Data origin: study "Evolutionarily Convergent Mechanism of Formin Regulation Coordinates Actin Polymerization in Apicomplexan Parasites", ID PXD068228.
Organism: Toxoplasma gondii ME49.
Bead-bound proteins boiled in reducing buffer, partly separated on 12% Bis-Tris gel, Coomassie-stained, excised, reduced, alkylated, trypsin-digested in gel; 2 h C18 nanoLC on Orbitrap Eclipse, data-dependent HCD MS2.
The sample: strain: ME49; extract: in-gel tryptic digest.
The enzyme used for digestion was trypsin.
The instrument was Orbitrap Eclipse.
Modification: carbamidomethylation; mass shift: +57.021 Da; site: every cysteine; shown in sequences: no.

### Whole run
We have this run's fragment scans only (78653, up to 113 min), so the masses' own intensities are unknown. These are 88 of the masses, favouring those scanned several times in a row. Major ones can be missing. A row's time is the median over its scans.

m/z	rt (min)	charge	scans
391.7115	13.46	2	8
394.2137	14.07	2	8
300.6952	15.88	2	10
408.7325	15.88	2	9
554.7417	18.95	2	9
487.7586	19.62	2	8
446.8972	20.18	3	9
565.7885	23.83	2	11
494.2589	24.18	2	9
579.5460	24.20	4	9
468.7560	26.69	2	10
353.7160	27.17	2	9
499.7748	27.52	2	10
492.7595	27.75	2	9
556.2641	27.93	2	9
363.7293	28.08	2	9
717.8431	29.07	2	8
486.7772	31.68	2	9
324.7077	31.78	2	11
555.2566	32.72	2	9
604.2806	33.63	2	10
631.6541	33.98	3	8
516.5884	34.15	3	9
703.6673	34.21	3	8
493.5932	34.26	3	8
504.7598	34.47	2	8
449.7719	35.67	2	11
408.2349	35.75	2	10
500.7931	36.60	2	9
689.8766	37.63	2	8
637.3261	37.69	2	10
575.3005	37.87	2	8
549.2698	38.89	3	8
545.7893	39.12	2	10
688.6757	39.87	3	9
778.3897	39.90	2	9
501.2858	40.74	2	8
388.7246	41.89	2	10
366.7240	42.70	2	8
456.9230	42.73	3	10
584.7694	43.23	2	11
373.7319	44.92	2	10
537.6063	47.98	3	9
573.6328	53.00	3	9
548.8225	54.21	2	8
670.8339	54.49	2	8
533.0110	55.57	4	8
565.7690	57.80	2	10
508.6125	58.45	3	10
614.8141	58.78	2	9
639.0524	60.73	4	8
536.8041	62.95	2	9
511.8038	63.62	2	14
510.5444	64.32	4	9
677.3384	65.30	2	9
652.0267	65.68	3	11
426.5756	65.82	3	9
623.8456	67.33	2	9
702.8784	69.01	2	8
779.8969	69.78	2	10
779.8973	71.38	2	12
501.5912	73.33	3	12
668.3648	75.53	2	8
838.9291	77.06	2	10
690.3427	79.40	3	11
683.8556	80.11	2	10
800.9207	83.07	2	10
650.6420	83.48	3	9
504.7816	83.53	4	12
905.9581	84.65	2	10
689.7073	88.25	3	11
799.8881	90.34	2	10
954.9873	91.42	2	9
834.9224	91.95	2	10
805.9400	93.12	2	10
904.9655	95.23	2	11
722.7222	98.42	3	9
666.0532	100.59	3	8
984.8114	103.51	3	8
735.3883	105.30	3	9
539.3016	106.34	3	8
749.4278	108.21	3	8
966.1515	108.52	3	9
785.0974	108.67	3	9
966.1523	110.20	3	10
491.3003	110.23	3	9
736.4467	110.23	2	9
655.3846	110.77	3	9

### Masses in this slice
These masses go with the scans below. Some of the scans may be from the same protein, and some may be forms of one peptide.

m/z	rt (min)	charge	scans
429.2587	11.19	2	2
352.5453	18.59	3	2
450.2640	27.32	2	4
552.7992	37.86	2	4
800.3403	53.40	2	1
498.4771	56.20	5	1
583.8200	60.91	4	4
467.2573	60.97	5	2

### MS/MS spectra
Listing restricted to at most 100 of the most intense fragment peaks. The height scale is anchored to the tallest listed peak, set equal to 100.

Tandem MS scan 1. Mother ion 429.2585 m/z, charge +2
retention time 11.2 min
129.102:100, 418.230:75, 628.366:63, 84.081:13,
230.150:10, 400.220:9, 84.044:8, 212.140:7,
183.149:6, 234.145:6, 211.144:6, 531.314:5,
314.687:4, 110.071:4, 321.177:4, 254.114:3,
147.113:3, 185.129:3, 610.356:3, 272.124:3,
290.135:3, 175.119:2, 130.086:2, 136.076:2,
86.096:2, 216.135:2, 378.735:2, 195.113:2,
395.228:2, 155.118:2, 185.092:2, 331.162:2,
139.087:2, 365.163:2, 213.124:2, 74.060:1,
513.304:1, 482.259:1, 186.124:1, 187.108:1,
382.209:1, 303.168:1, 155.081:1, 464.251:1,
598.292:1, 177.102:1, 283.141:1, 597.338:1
Ions assigned: 147.113 y1 +K; 234.145 y2 +S; 321.177 y3 +S; 418.230 y4 +P; 531.314 y5 +L; 628.366 y6 +P; 314.687 y6 2+; 378.735 y7 2+ +K; 230.150 b2 +TK; 129.102 y1-H2O; 130.086 y1-NH3; 216.135 y2-H2O; 303.168 y3-H2O; 400.220 y4-H2O; 513.304 y5-H2O; 610.356 y6-H2O; 212.140 b2-H2O; 213.124 b2-NH3; 74.060 a1; 183.149 int PL-CO; 185.092 int PS; 211.144 int PL; 254.114 int PSS-H2O; 272.124 int PSS; 395.228 int PLPS; 482.259 int PLPSS; 84.081 immonium K-NH3; 86.096 immonium L/I
Peptide call: TKPLPSSK
Conf.: 0.99
From: Uncharacterized protein (TGME49_248740, S8G0I2)

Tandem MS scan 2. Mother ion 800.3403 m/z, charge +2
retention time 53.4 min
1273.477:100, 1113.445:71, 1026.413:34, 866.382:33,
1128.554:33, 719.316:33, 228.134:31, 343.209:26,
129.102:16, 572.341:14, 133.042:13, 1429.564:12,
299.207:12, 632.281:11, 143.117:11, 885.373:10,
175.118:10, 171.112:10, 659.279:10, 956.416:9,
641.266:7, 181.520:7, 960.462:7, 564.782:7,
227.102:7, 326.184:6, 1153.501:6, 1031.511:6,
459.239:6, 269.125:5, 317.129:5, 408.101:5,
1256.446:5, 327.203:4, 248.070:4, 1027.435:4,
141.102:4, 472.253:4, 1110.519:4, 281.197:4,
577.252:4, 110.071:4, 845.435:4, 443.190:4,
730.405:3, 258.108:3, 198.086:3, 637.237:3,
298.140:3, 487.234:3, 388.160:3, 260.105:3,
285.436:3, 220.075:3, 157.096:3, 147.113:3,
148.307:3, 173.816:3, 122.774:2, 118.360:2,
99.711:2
Ions assigned: 175.118 y1 +R; 343.209 y3 +PA; 472.253 y4 +E; 632.281 y5 +C; 719.316 y6 +S; 866.382 y7 +F; 1026.413 y8 +C; 1113.445 y9 +S; 1273.477 y10 +C; 637.237 y10 2+; 1429.564 y12 +GV; 171.112 b2 +GL; 228.134 b3 +G; 327.203 b4 +V; 487.234 b5 +C; 326.184 y3-NH3; 1256.446 y10-NH3; 143.117 a2; 299.207 a4; 459.239 a5; 129.102 int GV-CO; 157.096 int GV; 220.075 int CS-CO; 227.102 int EP; 248.070 int CS; 260.105 int VC; 298.140 int EPA; 317.129 int GVC; 408.101 int CSC; 133.042 immonium C(cam)
Peptide call: GLGVCSCFSCEPAR
Conf.: 0.99
From: Uncharacterized protein (TGME49_248740, S8G0I2)
Probable co-eluting peptide: HFADTSPEAQSVPADDASPLSGAK (3+, m/z 800.04): 147.113 y1; 572.341 y6; 659.279 b6; 730.405 y8; 845.435 y9; 885.373 b8; 956.416 b9; 960.462 y10; 1128.554 y12

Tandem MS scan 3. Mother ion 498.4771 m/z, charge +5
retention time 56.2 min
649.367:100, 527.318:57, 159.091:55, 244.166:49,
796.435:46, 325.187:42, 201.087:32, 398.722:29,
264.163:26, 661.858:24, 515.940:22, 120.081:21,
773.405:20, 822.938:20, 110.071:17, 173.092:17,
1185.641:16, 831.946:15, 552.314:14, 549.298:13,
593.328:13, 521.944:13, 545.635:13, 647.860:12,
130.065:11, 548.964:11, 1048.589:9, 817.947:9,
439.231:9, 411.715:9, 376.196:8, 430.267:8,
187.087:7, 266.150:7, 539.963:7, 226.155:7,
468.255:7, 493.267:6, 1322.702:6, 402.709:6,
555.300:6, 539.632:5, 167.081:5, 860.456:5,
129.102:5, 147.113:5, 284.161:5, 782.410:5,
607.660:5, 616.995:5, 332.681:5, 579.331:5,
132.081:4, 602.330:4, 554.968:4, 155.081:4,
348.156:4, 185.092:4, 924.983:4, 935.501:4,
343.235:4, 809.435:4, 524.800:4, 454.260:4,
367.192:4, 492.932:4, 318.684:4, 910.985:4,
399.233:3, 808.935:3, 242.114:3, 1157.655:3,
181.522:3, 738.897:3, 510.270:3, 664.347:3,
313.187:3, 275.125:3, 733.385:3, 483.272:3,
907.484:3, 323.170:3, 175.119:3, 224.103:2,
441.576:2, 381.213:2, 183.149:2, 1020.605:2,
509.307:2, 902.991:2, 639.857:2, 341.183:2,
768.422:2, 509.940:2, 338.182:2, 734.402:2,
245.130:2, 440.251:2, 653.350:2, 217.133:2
Ions assigned: 147.113 y1 +K; 244.166 y2 +P; 343.235 y3 +V; 430.267 y4 +S; 527.318 y5 +P; 264.163 y5 2+; 399.233 b3 +RLE; 664.347 b5 +QH; 332.681 b5 2+; 376.196 b6 2+ +S; 411.715 b7 2+ +A; 935.501 b8 +I; 468.255 b8 2+; 1048.589 b9 +L; 524.800 b9 2+; 1185.641 b10 +H; 593.328 b10 2+; 1322.702 b11 +H; 661.858 b11 2+; 441.576 b11 3+; 738.897 b13 2+ +PG; 492.932 b13 3+; 782.410 b14 2+ +S; 521.944 b14 3+; 831.946 b15 2+ +V; 554.968 b15 3+; 924.983 b16 2+ +W; 616.995 b16 3+; 129.102 y1-H2O; 226.155 y2-H2O; 509.307 y5-H2O; 768.422 y14-H2O 2+; 510.270 b4-NH3; 367.192 b6-H2O 2+; 402.709 b7-H2O 2+; 653.350 b11-NH3 2+; 773.405 b14-H2O 2+; 822.938 b15-H2O 2+; 1157.655 a10; 155.081 int PG; 167.081 int PS-H2O; 185.092 int PS; 224.103 int PGS-H2O; 242.114 int PGS; 266.150 int PSV-H2O; 275.125 int HH; 284.161 int PSV; 341.183 int PGSV; 381.213 int PSVP; 110.071 immonium H; 159.091 immonium W; 493.267 b13 3+ isotope; 555.300 b15 3+ isotope
Peptide call: RLEQHSAILHHPGSVWIPSVPK
Conf.: 0.99
From: Uncharacterized protein (TGME49_248740, S8G0I2)
Probable co-eluting peptide: AEFPLTYR (2+, m/z 498.76): 175.119 y1; 201.087 b2; 338.182 y2; 348.156 b3; 439.231 y3; 552.314 y4; 649.367 y5; 796.435 y6

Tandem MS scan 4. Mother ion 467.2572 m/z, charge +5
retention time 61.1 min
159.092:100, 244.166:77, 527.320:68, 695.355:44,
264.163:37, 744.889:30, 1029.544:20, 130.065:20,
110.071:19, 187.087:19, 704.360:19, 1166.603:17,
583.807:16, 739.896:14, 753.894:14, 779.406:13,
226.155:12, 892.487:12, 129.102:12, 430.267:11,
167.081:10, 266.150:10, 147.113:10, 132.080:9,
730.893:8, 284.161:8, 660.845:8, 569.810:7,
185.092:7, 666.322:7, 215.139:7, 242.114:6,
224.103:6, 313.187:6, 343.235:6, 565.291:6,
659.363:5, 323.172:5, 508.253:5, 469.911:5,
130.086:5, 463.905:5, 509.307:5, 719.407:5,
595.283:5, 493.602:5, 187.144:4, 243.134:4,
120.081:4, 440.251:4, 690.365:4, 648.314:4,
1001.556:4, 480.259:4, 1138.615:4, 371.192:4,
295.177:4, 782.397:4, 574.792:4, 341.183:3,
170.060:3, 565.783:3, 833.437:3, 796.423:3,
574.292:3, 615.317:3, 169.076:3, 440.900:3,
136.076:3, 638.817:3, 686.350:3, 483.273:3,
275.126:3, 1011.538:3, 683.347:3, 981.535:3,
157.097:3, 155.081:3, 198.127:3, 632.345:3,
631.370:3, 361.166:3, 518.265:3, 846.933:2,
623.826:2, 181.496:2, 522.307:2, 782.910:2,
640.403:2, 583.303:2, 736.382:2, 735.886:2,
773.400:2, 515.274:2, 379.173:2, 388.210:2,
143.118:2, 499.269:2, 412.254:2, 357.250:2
Compared with scan 3, this peptide measures about 156.10 Da lighter. Shared peaks include scan 3's y1, y2, y3, y4, y5 and y5 2+. Shifted by that mass: that scan's b3 to 243.134 (b2 here), b5 to 508.253 (b4 here), b8 to 779.406 (b7 here), b9 to 892.487 (b8 here), b10 to 1029.544 (b9 here).
Ions assigned: 147.113 y1 +K; 244.166 y2 +P; 343.235 y3 +V; 430.267 y4 +S; 527.320 y5 +P; 264.163 y5 2+; 640.403 y6 +I; 981.535 y18 2+; 243.134 b2 +LE; 371.192 b3 +Q; 508.253 b4 +H; 595.283 b5 +S; 666.322 b6 +A; 779.406 b7 +I; 892.487 b8 +L; 1029.544 b9 +H; 515.274 b9 2+; 1166.603 b10 +H; 583.807 b10 2+; 660.845 b12 2+ +PG; 440.900 b12 3+; 704.360 b13 2+ +S; 469.911 b13 3+; 753.894 b14 2+ +V; 846.933 b15 2+ +W; 129.102 y1-H2O; 130.086 y1-NH3; 226.155 y2-H2O; 412.254 y4-H2O; 509.307 y5-H2O; 648.314 b6-H2O; 1011.538 b9-H2O; 623.826 b11-NH3 2+; 695.355 b13-H2O 2+; 744.889 b14-H2O 2+; 215.139 a2; 480.259 a4; 1001.556 a9; 1138.615 a10; 155.081 int PG; 157.097 int PS-CO; 167.081 int PS-H2O; 185.092 int PS; 224.103 int PGS-H2O; 242.114 int PGS; 266.150 int PSV-H2O; 275.126 int HH; 284.161 int PSV; 341.183 int PGSV; 379.173 int HPGS; 388.210 int LHH; 110.071 immonium H; 159.092 immonium W
Peptide call: LEQHSAILHHPGSVWIPSVPK
Conf.: 0.99
From: Uncharacterized protein (TGME49_248740, S8G0I2)

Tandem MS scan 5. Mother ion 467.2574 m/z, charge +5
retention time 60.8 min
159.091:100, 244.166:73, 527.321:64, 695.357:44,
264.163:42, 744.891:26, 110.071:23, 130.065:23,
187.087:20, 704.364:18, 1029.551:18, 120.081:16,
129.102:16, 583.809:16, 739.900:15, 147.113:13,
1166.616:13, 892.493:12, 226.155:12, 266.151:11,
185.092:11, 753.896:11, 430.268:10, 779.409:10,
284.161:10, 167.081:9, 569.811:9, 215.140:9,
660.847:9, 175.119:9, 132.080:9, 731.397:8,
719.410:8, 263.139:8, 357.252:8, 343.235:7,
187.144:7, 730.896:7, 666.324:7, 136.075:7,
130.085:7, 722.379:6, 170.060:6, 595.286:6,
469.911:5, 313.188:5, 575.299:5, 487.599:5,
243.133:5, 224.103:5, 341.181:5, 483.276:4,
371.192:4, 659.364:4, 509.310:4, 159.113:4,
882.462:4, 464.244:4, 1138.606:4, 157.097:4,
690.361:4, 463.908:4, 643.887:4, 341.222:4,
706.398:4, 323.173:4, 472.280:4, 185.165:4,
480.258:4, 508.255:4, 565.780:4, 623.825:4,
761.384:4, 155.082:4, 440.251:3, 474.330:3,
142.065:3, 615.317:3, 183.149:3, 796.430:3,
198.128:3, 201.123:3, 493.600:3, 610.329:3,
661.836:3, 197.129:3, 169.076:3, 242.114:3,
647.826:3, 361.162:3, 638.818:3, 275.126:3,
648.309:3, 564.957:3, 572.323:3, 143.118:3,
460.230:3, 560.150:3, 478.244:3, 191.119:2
The same precursor as scan 4 and at about the same time. Recurring here: scan 4's b13 3+, b14 2+, y1, y2, y3, y4, y5 and y5 2+.
Ions assigned: 147.113 y1 +K; 244.166 y2 +P; 343.235 y3 +V; 430.268 y4 +S; 527.321 y5 +P; 264.163 y5 2+; 243.133 b2 +LE; 371.192 b3 +Q; 508.255 b4 +H; 595.286 b5 +S; 666.324 b6 +A; 779.409 b7 +I; 892.493 b8 +L; 1029.551 b9 +H; 1166.616 b10 +H; 583.809 b10 2+; 660.847 b12 2+ +PG; 704.364 b13 2+ +S; 469.911 b13 3+; 753.896 b14 2+ +V; 564.957 b15 3+ +W; 129.102 y1-H2O; 130.085 y1-NH3; 226.155 y2-H2O; 509.310 y5-H2O; 648.309 b6-H2O; 575.299 b10-NH3 2+; 623.825 b11-NH3 2+; 695.357 b13-H2O 2+; 744.891 b14-H2O 2+; 215.140 a2; 480.258 a4; 155.082 int PG; 157.097 int PS-CO; 167.081 int PS-H2O; 185.092 int PS; 197.129 int VP; 224.103 int PGS-H2O; 242.114 int PGS; 266.151 int PSV-H2O; 275.126 int HH; 284.161 int PSV; 341.181 int PGSV; 110.071 immonium H; 159.091 immonium W
Peptide call: LEQHSAILHHPGSVWIPSVPK
Conf.: 0.99
From: Uncharacterized protein (TGME49_248740, S8G0I2)

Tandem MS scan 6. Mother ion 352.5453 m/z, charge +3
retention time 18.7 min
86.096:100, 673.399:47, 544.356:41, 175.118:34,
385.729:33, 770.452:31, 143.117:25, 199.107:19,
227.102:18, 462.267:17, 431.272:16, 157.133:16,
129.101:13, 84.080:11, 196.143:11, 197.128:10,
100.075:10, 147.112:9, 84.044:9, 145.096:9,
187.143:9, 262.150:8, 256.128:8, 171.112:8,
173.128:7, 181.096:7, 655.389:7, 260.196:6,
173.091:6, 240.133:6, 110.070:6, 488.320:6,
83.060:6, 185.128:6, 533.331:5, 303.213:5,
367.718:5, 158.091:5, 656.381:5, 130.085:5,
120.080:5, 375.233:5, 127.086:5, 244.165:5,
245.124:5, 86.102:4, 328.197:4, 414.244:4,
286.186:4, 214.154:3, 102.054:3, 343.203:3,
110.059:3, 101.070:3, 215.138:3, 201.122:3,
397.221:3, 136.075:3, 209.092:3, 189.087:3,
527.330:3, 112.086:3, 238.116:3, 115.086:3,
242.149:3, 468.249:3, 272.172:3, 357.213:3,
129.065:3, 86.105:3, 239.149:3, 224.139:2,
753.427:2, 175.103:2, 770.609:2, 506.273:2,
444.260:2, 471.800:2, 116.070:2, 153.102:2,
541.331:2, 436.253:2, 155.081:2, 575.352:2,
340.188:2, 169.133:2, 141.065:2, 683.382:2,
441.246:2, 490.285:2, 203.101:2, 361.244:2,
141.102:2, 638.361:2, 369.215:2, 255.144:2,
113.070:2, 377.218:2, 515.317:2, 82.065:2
Ions assigned: 175.118 y1 +R; 303.213 y2 +K; 431.272 y3 +Q; 544.356 y4 +I; 673.399 y5 +E; 770.452 y6 +P; 385.729 y6 2+; 436.253 y7 2+ +T; 185.128 b2 +LA; 158.091 y1-NH3; 286.186 y2-NH3; 414.244 y3-NH3; 527.330 y4-NH3; 655.389 y5-H2O; 328.197 y5-H2O 2+; 377.218 y6-NH3 2+; 157.133 a2; 145.096 int AT-CO; 155.081 int AT-H2O; 171.112 int TP-CO; 173.091 int AT; 181.096 int TP-H2O; 199.107 int TP; 209.092 int PE-H2O; 214.154 int IQ-CO; 227.102 int PE; 242.149 int IQ; 340.188 int PEI; 84.044 immonium E-H2O; 84.080 immonium K-NH3; 86.096 immonium L/I; 101.070 immonium Q; 102.054 immonium E; 112.086 immonium R-NH3
Peptide call: LATPEIQKR
Conf.: 0.99
From: Uncharacterized protein (TGME49_248740, S8G0I2)

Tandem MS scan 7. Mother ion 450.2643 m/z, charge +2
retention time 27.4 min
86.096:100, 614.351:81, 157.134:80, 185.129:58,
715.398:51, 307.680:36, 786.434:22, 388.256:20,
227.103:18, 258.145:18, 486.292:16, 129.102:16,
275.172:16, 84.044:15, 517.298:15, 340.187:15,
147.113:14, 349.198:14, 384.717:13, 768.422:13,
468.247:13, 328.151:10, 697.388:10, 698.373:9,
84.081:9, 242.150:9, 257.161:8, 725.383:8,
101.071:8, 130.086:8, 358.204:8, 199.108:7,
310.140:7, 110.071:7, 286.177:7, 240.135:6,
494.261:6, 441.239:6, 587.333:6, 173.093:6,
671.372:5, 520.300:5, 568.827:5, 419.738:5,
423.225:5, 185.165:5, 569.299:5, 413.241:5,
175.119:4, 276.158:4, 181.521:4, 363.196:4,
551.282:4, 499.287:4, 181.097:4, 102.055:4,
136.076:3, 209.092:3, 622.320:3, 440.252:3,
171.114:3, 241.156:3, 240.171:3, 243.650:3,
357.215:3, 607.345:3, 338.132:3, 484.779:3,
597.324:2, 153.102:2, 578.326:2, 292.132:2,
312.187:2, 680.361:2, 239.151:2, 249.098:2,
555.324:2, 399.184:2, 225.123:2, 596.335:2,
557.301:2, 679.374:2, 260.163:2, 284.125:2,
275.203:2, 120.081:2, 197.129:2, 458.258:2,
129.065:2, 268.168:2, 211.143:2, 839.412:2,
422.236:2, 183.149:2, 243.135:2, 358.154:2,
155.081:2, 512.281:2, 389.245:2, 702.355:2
Relative to scan 6, the neutral mass is about 156.10 Da lighter. Recurring here: that scan's b2. Shifted by that mass: scan 6's y2 to 147.113 (y1 here), y3 to 275.172 (y2 here), y4 to 388.256 (y3 here), y5 to 517.298 (y4 here), y6 to 614.351 (y5 here).
Ions assigned: 147.113 y1 +K; 275.172 y2 +Q; 388.256 y3 +I; 517.298 y4 +E; 614.351 y5 +P; 307.680 y5 2+; 715.398 y6 +T; 358.204 y6 2+; 786.434 y7 +A; 185.129 b2 +LA; 286.177 b3 +T; 129.102 y1-H2O; 130.086 y1-NH3; 257.161 y2-H2O; 258.145 y2-NH3; 499.287 y4-H2O; 596.335 y5-H2O; 597.324 y5-NH3; 697.388 y6-H2O; 698.373 y6-NH3; 349.198 y6-H2O 2+; 768.422 y7-H2O; 384.717 y7-H2O 2+; 268.168 b3-H2O; 494.261 b5-H2O; 607.345 b6-H2O; 157.134 a2; 155.081 int AT-H2O; 171.114 int TP-CO; 173.093 int AT; 181.097 int TP-H2O; 199.108 int TP; 209.092 int PE-H2O; 225.123 int EI-H2O; 227.103 int PE; 242.150 int IQ; 243.135 int EI; 310.140 int TPE-H2O; 328.151 int TPE; 340.187 int PEI; 468.247 int PEIQ; 84.044 immonium E-H2O; 84.081 immonium K-NH3; 86.096 immonium L/I; 101.071 immonium Q; 102.055 immonium E
Peptide call: LATPEIQK
Conf.: 0.99
From: Uncharacterized protein (TGME49_248740, S8G0I2)

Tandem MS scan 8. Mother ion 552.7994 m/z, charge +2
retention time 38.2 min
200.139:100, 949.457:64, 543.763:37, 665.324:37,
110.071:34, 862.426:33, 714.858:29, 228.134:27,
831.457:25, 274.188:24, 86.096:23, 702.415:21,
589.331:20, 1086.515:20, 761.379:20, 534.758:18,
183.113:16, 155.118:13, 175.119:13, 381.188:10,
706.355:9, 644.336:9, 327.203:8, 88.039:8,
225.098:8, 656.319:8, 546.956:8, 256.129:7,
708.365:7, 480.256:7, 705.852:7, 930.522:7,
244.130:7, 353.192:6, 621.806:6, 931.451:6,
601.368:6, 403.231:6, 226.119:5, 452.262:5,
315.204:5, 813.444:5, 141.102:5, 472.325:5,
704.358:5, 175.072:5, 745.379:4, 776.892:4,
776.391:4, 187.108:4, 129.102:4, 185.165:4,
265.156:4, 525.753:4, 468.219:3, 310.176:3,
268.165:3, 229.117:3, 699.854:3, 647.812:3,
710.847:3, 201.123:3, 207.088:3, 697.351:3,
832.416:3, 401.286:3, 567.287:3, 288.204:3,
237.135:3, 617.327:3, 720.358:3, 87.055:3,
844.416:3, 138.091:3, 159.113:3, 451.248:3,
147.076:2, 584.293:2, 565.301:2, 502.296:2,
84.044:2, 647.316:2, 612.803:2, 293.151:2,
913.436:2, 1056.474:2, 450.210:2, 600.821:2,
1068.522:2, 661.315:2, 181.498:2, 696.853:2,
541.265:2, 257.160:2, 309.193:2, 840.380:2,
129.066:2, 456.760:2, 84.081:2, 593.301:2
Ions assigned: 175.119 y1 +R; 288.204 y2 +I; 401.286 y3 +I; 472.325 y4 +A; 601.368 y5 +E; 702.415 y6 +T; 831.457 y7 +E; 930.522 y8 +V; 175.072 b2 +SS; 813.444 y7-H2O; 456.760 y8-H2O 2+; 256.129 b3-H2O; 147.076 a2; 84.044 immonium E-H2O; 86.096 immonium L/I
Peptide call: SSVETEAIIR
Conf.: 0.90
From: Uncharacterized protein (TGME49_248740, S8G0I2)
Probable co-eluting peptide: NLVSGVHSTGDSVEVR (3+, m/z 552.62): 228.134 b2; 274.188 y2; 327.203 b3; 403.231 y3; 502.296 y4; 589.331 y5; 704.358 y6; 761.379 y7; 862.426 y8; 949.457 y9; 1086.515 y10

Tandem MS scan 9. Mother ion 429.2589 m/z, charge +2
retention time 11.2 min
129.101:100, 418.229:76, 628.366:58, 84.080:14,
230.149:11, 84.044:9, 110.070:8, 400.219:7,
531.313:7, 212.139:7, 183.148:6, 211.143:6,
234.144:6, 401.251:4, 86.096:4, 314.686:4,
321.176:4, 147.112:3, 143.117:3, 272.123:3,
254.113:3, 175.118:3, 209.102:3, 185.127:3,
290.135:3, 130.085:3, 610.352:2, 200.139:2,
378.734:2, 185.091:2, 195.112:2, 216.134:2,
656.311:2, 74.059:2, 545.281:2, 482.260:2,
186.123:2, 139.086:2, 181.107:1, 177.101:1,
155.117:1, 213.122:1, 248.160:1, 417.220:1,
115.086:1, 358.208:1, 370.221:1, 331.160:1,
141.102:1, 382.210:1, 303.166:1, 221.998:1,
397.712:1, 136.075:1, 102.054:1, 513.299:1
The same precursor as scan 1 and at about the same time. Shared peaks include scan 1's y1, y2, y3, y4, y5, y6, y6 2+ and y7 2+.
Ions assigned: 147.112 y1 +K; 234.144 y2 +S; 321.176 y3 +S; 418.229 y4 +P; 531.313 y5 +L; 628.366 y6 +P; 314.686 y6 2+; 378.734 y7 2+ +K; 230.149 b2 +TK; 129.101 y1-H2O; 130.085 y1-NH3; 216.134 y2-H2O; 303.166 y3-H2O; 400.219 y4-H2O; 513.299 y5-H2O; 610.352 y6-H2O; 370.221 y7-NH3 2+; 212.139 b2-H2O; 213.122 b2-NH3; 74.059 a1; 183.148 int PL-CO; 185.091 int PS; 211.143 int PL; 254.113 int PSS-H2O; 272.123 int PSS; 482.260 int PLPSS; 84.080 immonium K-NH3; 86.096 immonium L/I
Peptide call: TKPLPSSK
Conf.: 0.99
From: Uncharacterized protein (TGME49_248740, S8G0I2)

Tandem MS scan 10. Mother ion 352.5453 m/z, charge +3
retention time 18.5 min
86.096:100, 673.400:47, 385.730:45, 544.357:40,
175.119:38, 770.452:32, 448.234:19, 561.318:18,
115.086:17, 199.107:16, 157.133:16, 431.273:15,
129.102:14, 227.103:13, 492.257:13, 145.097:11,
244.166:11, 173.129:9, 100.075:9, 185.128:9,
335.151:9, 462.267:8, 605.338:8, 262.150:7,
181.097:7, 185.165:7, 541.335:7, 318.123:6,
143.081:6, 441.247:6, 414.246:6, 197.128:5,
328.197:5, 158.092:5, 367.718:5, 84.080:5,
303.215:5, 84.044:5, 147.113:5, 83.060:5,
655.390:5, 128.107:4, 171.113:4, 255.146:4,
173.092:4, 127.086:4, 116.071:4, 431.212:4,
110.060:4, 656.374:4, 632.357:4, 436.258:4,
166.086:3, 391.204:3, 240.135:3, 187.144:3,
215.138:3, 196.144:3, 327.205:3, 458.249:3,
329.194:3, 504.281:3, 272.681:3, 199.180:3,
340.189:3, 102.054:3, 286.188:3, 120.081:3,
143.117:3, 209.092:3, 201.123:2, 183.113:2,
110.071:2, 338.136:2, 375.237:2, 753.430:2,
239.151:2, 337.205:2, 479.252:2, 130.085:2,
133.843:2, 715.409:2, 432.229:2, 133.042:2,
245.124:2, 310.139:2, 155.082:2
Same precursor as scan 6 and at about the same time. Shared peaks include scan 6's y1, y2, y3, y4, y5, y6, y6 2+ and y7 2+.
Ions assigned: 175.119 y1 +R; 303.215 y2 +K; 431.273 y3 +Q; 544.357 y4 +I; 272.681 y4 2+; 673.400 y5 +E; 337.205 y5 2+; 770.452 y6 +P; 385.730 y6 2+; 436.258 y7 2+ +T; 185.128 b2 +LA; 158.092 y1-NH3; 286.188 y2-NH3; 414.246 y3-NH3; 655.390 y5-H2O; 656.374 y5-NH3; 328.197 y5-H2O 2+; 753.430 y6-NH3; 157.133 a2; 145.097 int AT-CO; 155.082 int AT-H2O; 171.113 int TP-CO; 173.092 int AT; 181.097 int TP-H2O; 199.107 int TP; 209.092 int PE-H2O; 227.103 int PE; 340.189 int PEI; 84.044 immonium E-H2O; 84.080 immonium K-NH3; 86.096 immonium L/I; 102.054 immonium E
Peptide call: LATPEIQKR
Conf.: 0.99
From: Uncharacterized protein (TGME49_248740, S8G0I2)

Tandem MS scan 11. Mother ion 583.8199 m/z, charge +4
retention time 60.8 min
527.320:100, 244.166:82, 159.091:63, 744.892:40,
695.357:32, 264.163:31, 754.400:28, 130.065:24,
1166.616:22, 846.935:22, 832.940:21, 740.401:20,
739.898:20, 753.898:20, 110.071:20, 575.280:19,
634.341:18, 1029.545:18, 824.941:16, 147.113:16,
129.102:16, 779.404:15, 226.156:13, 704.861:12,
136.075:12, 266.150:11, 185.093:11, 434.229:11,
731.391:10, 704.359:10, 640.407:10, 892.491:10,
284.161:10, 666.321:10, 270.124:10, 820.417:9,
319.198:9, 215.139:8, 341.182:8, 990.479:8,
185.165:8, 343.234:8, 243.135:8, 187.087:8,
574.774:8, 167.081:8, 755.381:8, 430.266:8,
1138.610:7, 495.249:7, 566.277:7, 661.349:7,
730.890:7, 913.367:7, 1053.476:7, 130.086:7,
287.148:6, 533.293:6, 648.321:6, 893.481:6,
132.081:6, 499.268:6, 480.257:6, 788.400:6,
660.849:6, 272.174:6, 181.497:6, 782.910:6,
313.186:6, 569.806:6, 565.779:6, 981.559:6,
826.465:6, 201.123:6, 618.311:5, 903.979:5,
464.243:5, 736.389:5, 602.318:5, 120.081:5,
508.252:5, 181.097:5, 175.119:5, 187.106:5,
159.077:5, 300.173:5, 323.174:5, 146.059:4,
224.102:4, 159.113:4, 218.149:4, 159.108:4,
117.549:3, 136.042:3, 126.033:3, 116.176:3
The same neutral mass as scan 5, in a different charge state and at about the same time. Recurring here: that scan's b13 2+, b14 2+, y1, y2, y3, y4, y5 and y5 2+.
Ions assigned: 147.113 y1 +K; 244.166 y2 +P; 343.234 y3 +V; 430.266 y4 +S; 527.320 y5 +P; 264.163 y5 2+; 640.407 y6 +I; 740.401 y20 3+; 243.135 b2 +LE; 508.252 b4 +QH; 666.321 b6 +SA; 779.404 b7 +I; 892.491 b8 +L; 1029.545 b9 +H; 1166.616 b10 +H; 660.849 b12 2+ +PG; 704.359 b13 2+ +S; 753.898 b14 2+ +V; 846.935 b15 2+ +W; 129.102 y1-H2O; 130.086 y1-NH3; 226.156 y2-H2O; 695.357 b13-H2O 2+; 744.892 b14-H2O 2+; 215.139 a2; 480.257 a4; 1138.610 a10; 159.077 int SA; 167.081 int PS-H2O; 185.093 int PS; 266.150 int PSV-H2O; 272.174 int WI-CO; 284.161 int PSV; 300.173 int WI; 341.182 int PGSV; 110.071 immonium H; 159.091 immonium W; 661.349 b12 2+ isotope; 704.861 b13 2+ isotope; 754.400 b14 2+ isotope
Peptide call: LEQHSAILHHPGSVWIPSVPK
Conf.: 0.99
From: Uncharacterized protein (TGME49_248740, S8G0I2)

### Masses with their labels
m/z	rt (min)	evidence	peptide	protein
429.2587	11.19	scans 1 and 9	TKPLPSSK	Uncharacterized protein (S8G0I2)
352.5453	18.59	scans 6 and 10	LATPEIQKR	Uncharacterized protein (S8G0I2)
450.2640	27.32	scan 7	LATPEIQK	Uncharacterized protein (S8G0I2)
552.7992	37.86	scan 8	SSVETEAIIR	Uncharacterized protein (S8G0I2)
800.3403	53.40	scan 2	GLGVCSCFSCEPAR	Uncharacterized protein (S8G0I2)
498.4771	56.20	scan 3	RLEQHSAILHHPGSVWIPSVPK	Uncharacterized protein (S8G0I2)
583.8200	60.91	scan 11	LEQHSAILHHPGSVWIPSVPK	Uncharacterized protein (S8G0I2)
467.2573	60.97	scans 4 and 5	LEQHSAILHHPGSVWIPSVPK	Uncharacterized protein (S8G0I2)

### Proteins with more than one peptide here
- Scans 1, 2, 3, 4, 5, 6, 7, 8, 9, 10 and 11: 7 peptides of Uncharacterized protein (TGME49_248740, S8G0I2). These scans cover residues 969-976, 982-1011 and 1032-1055 of its 1241 residues.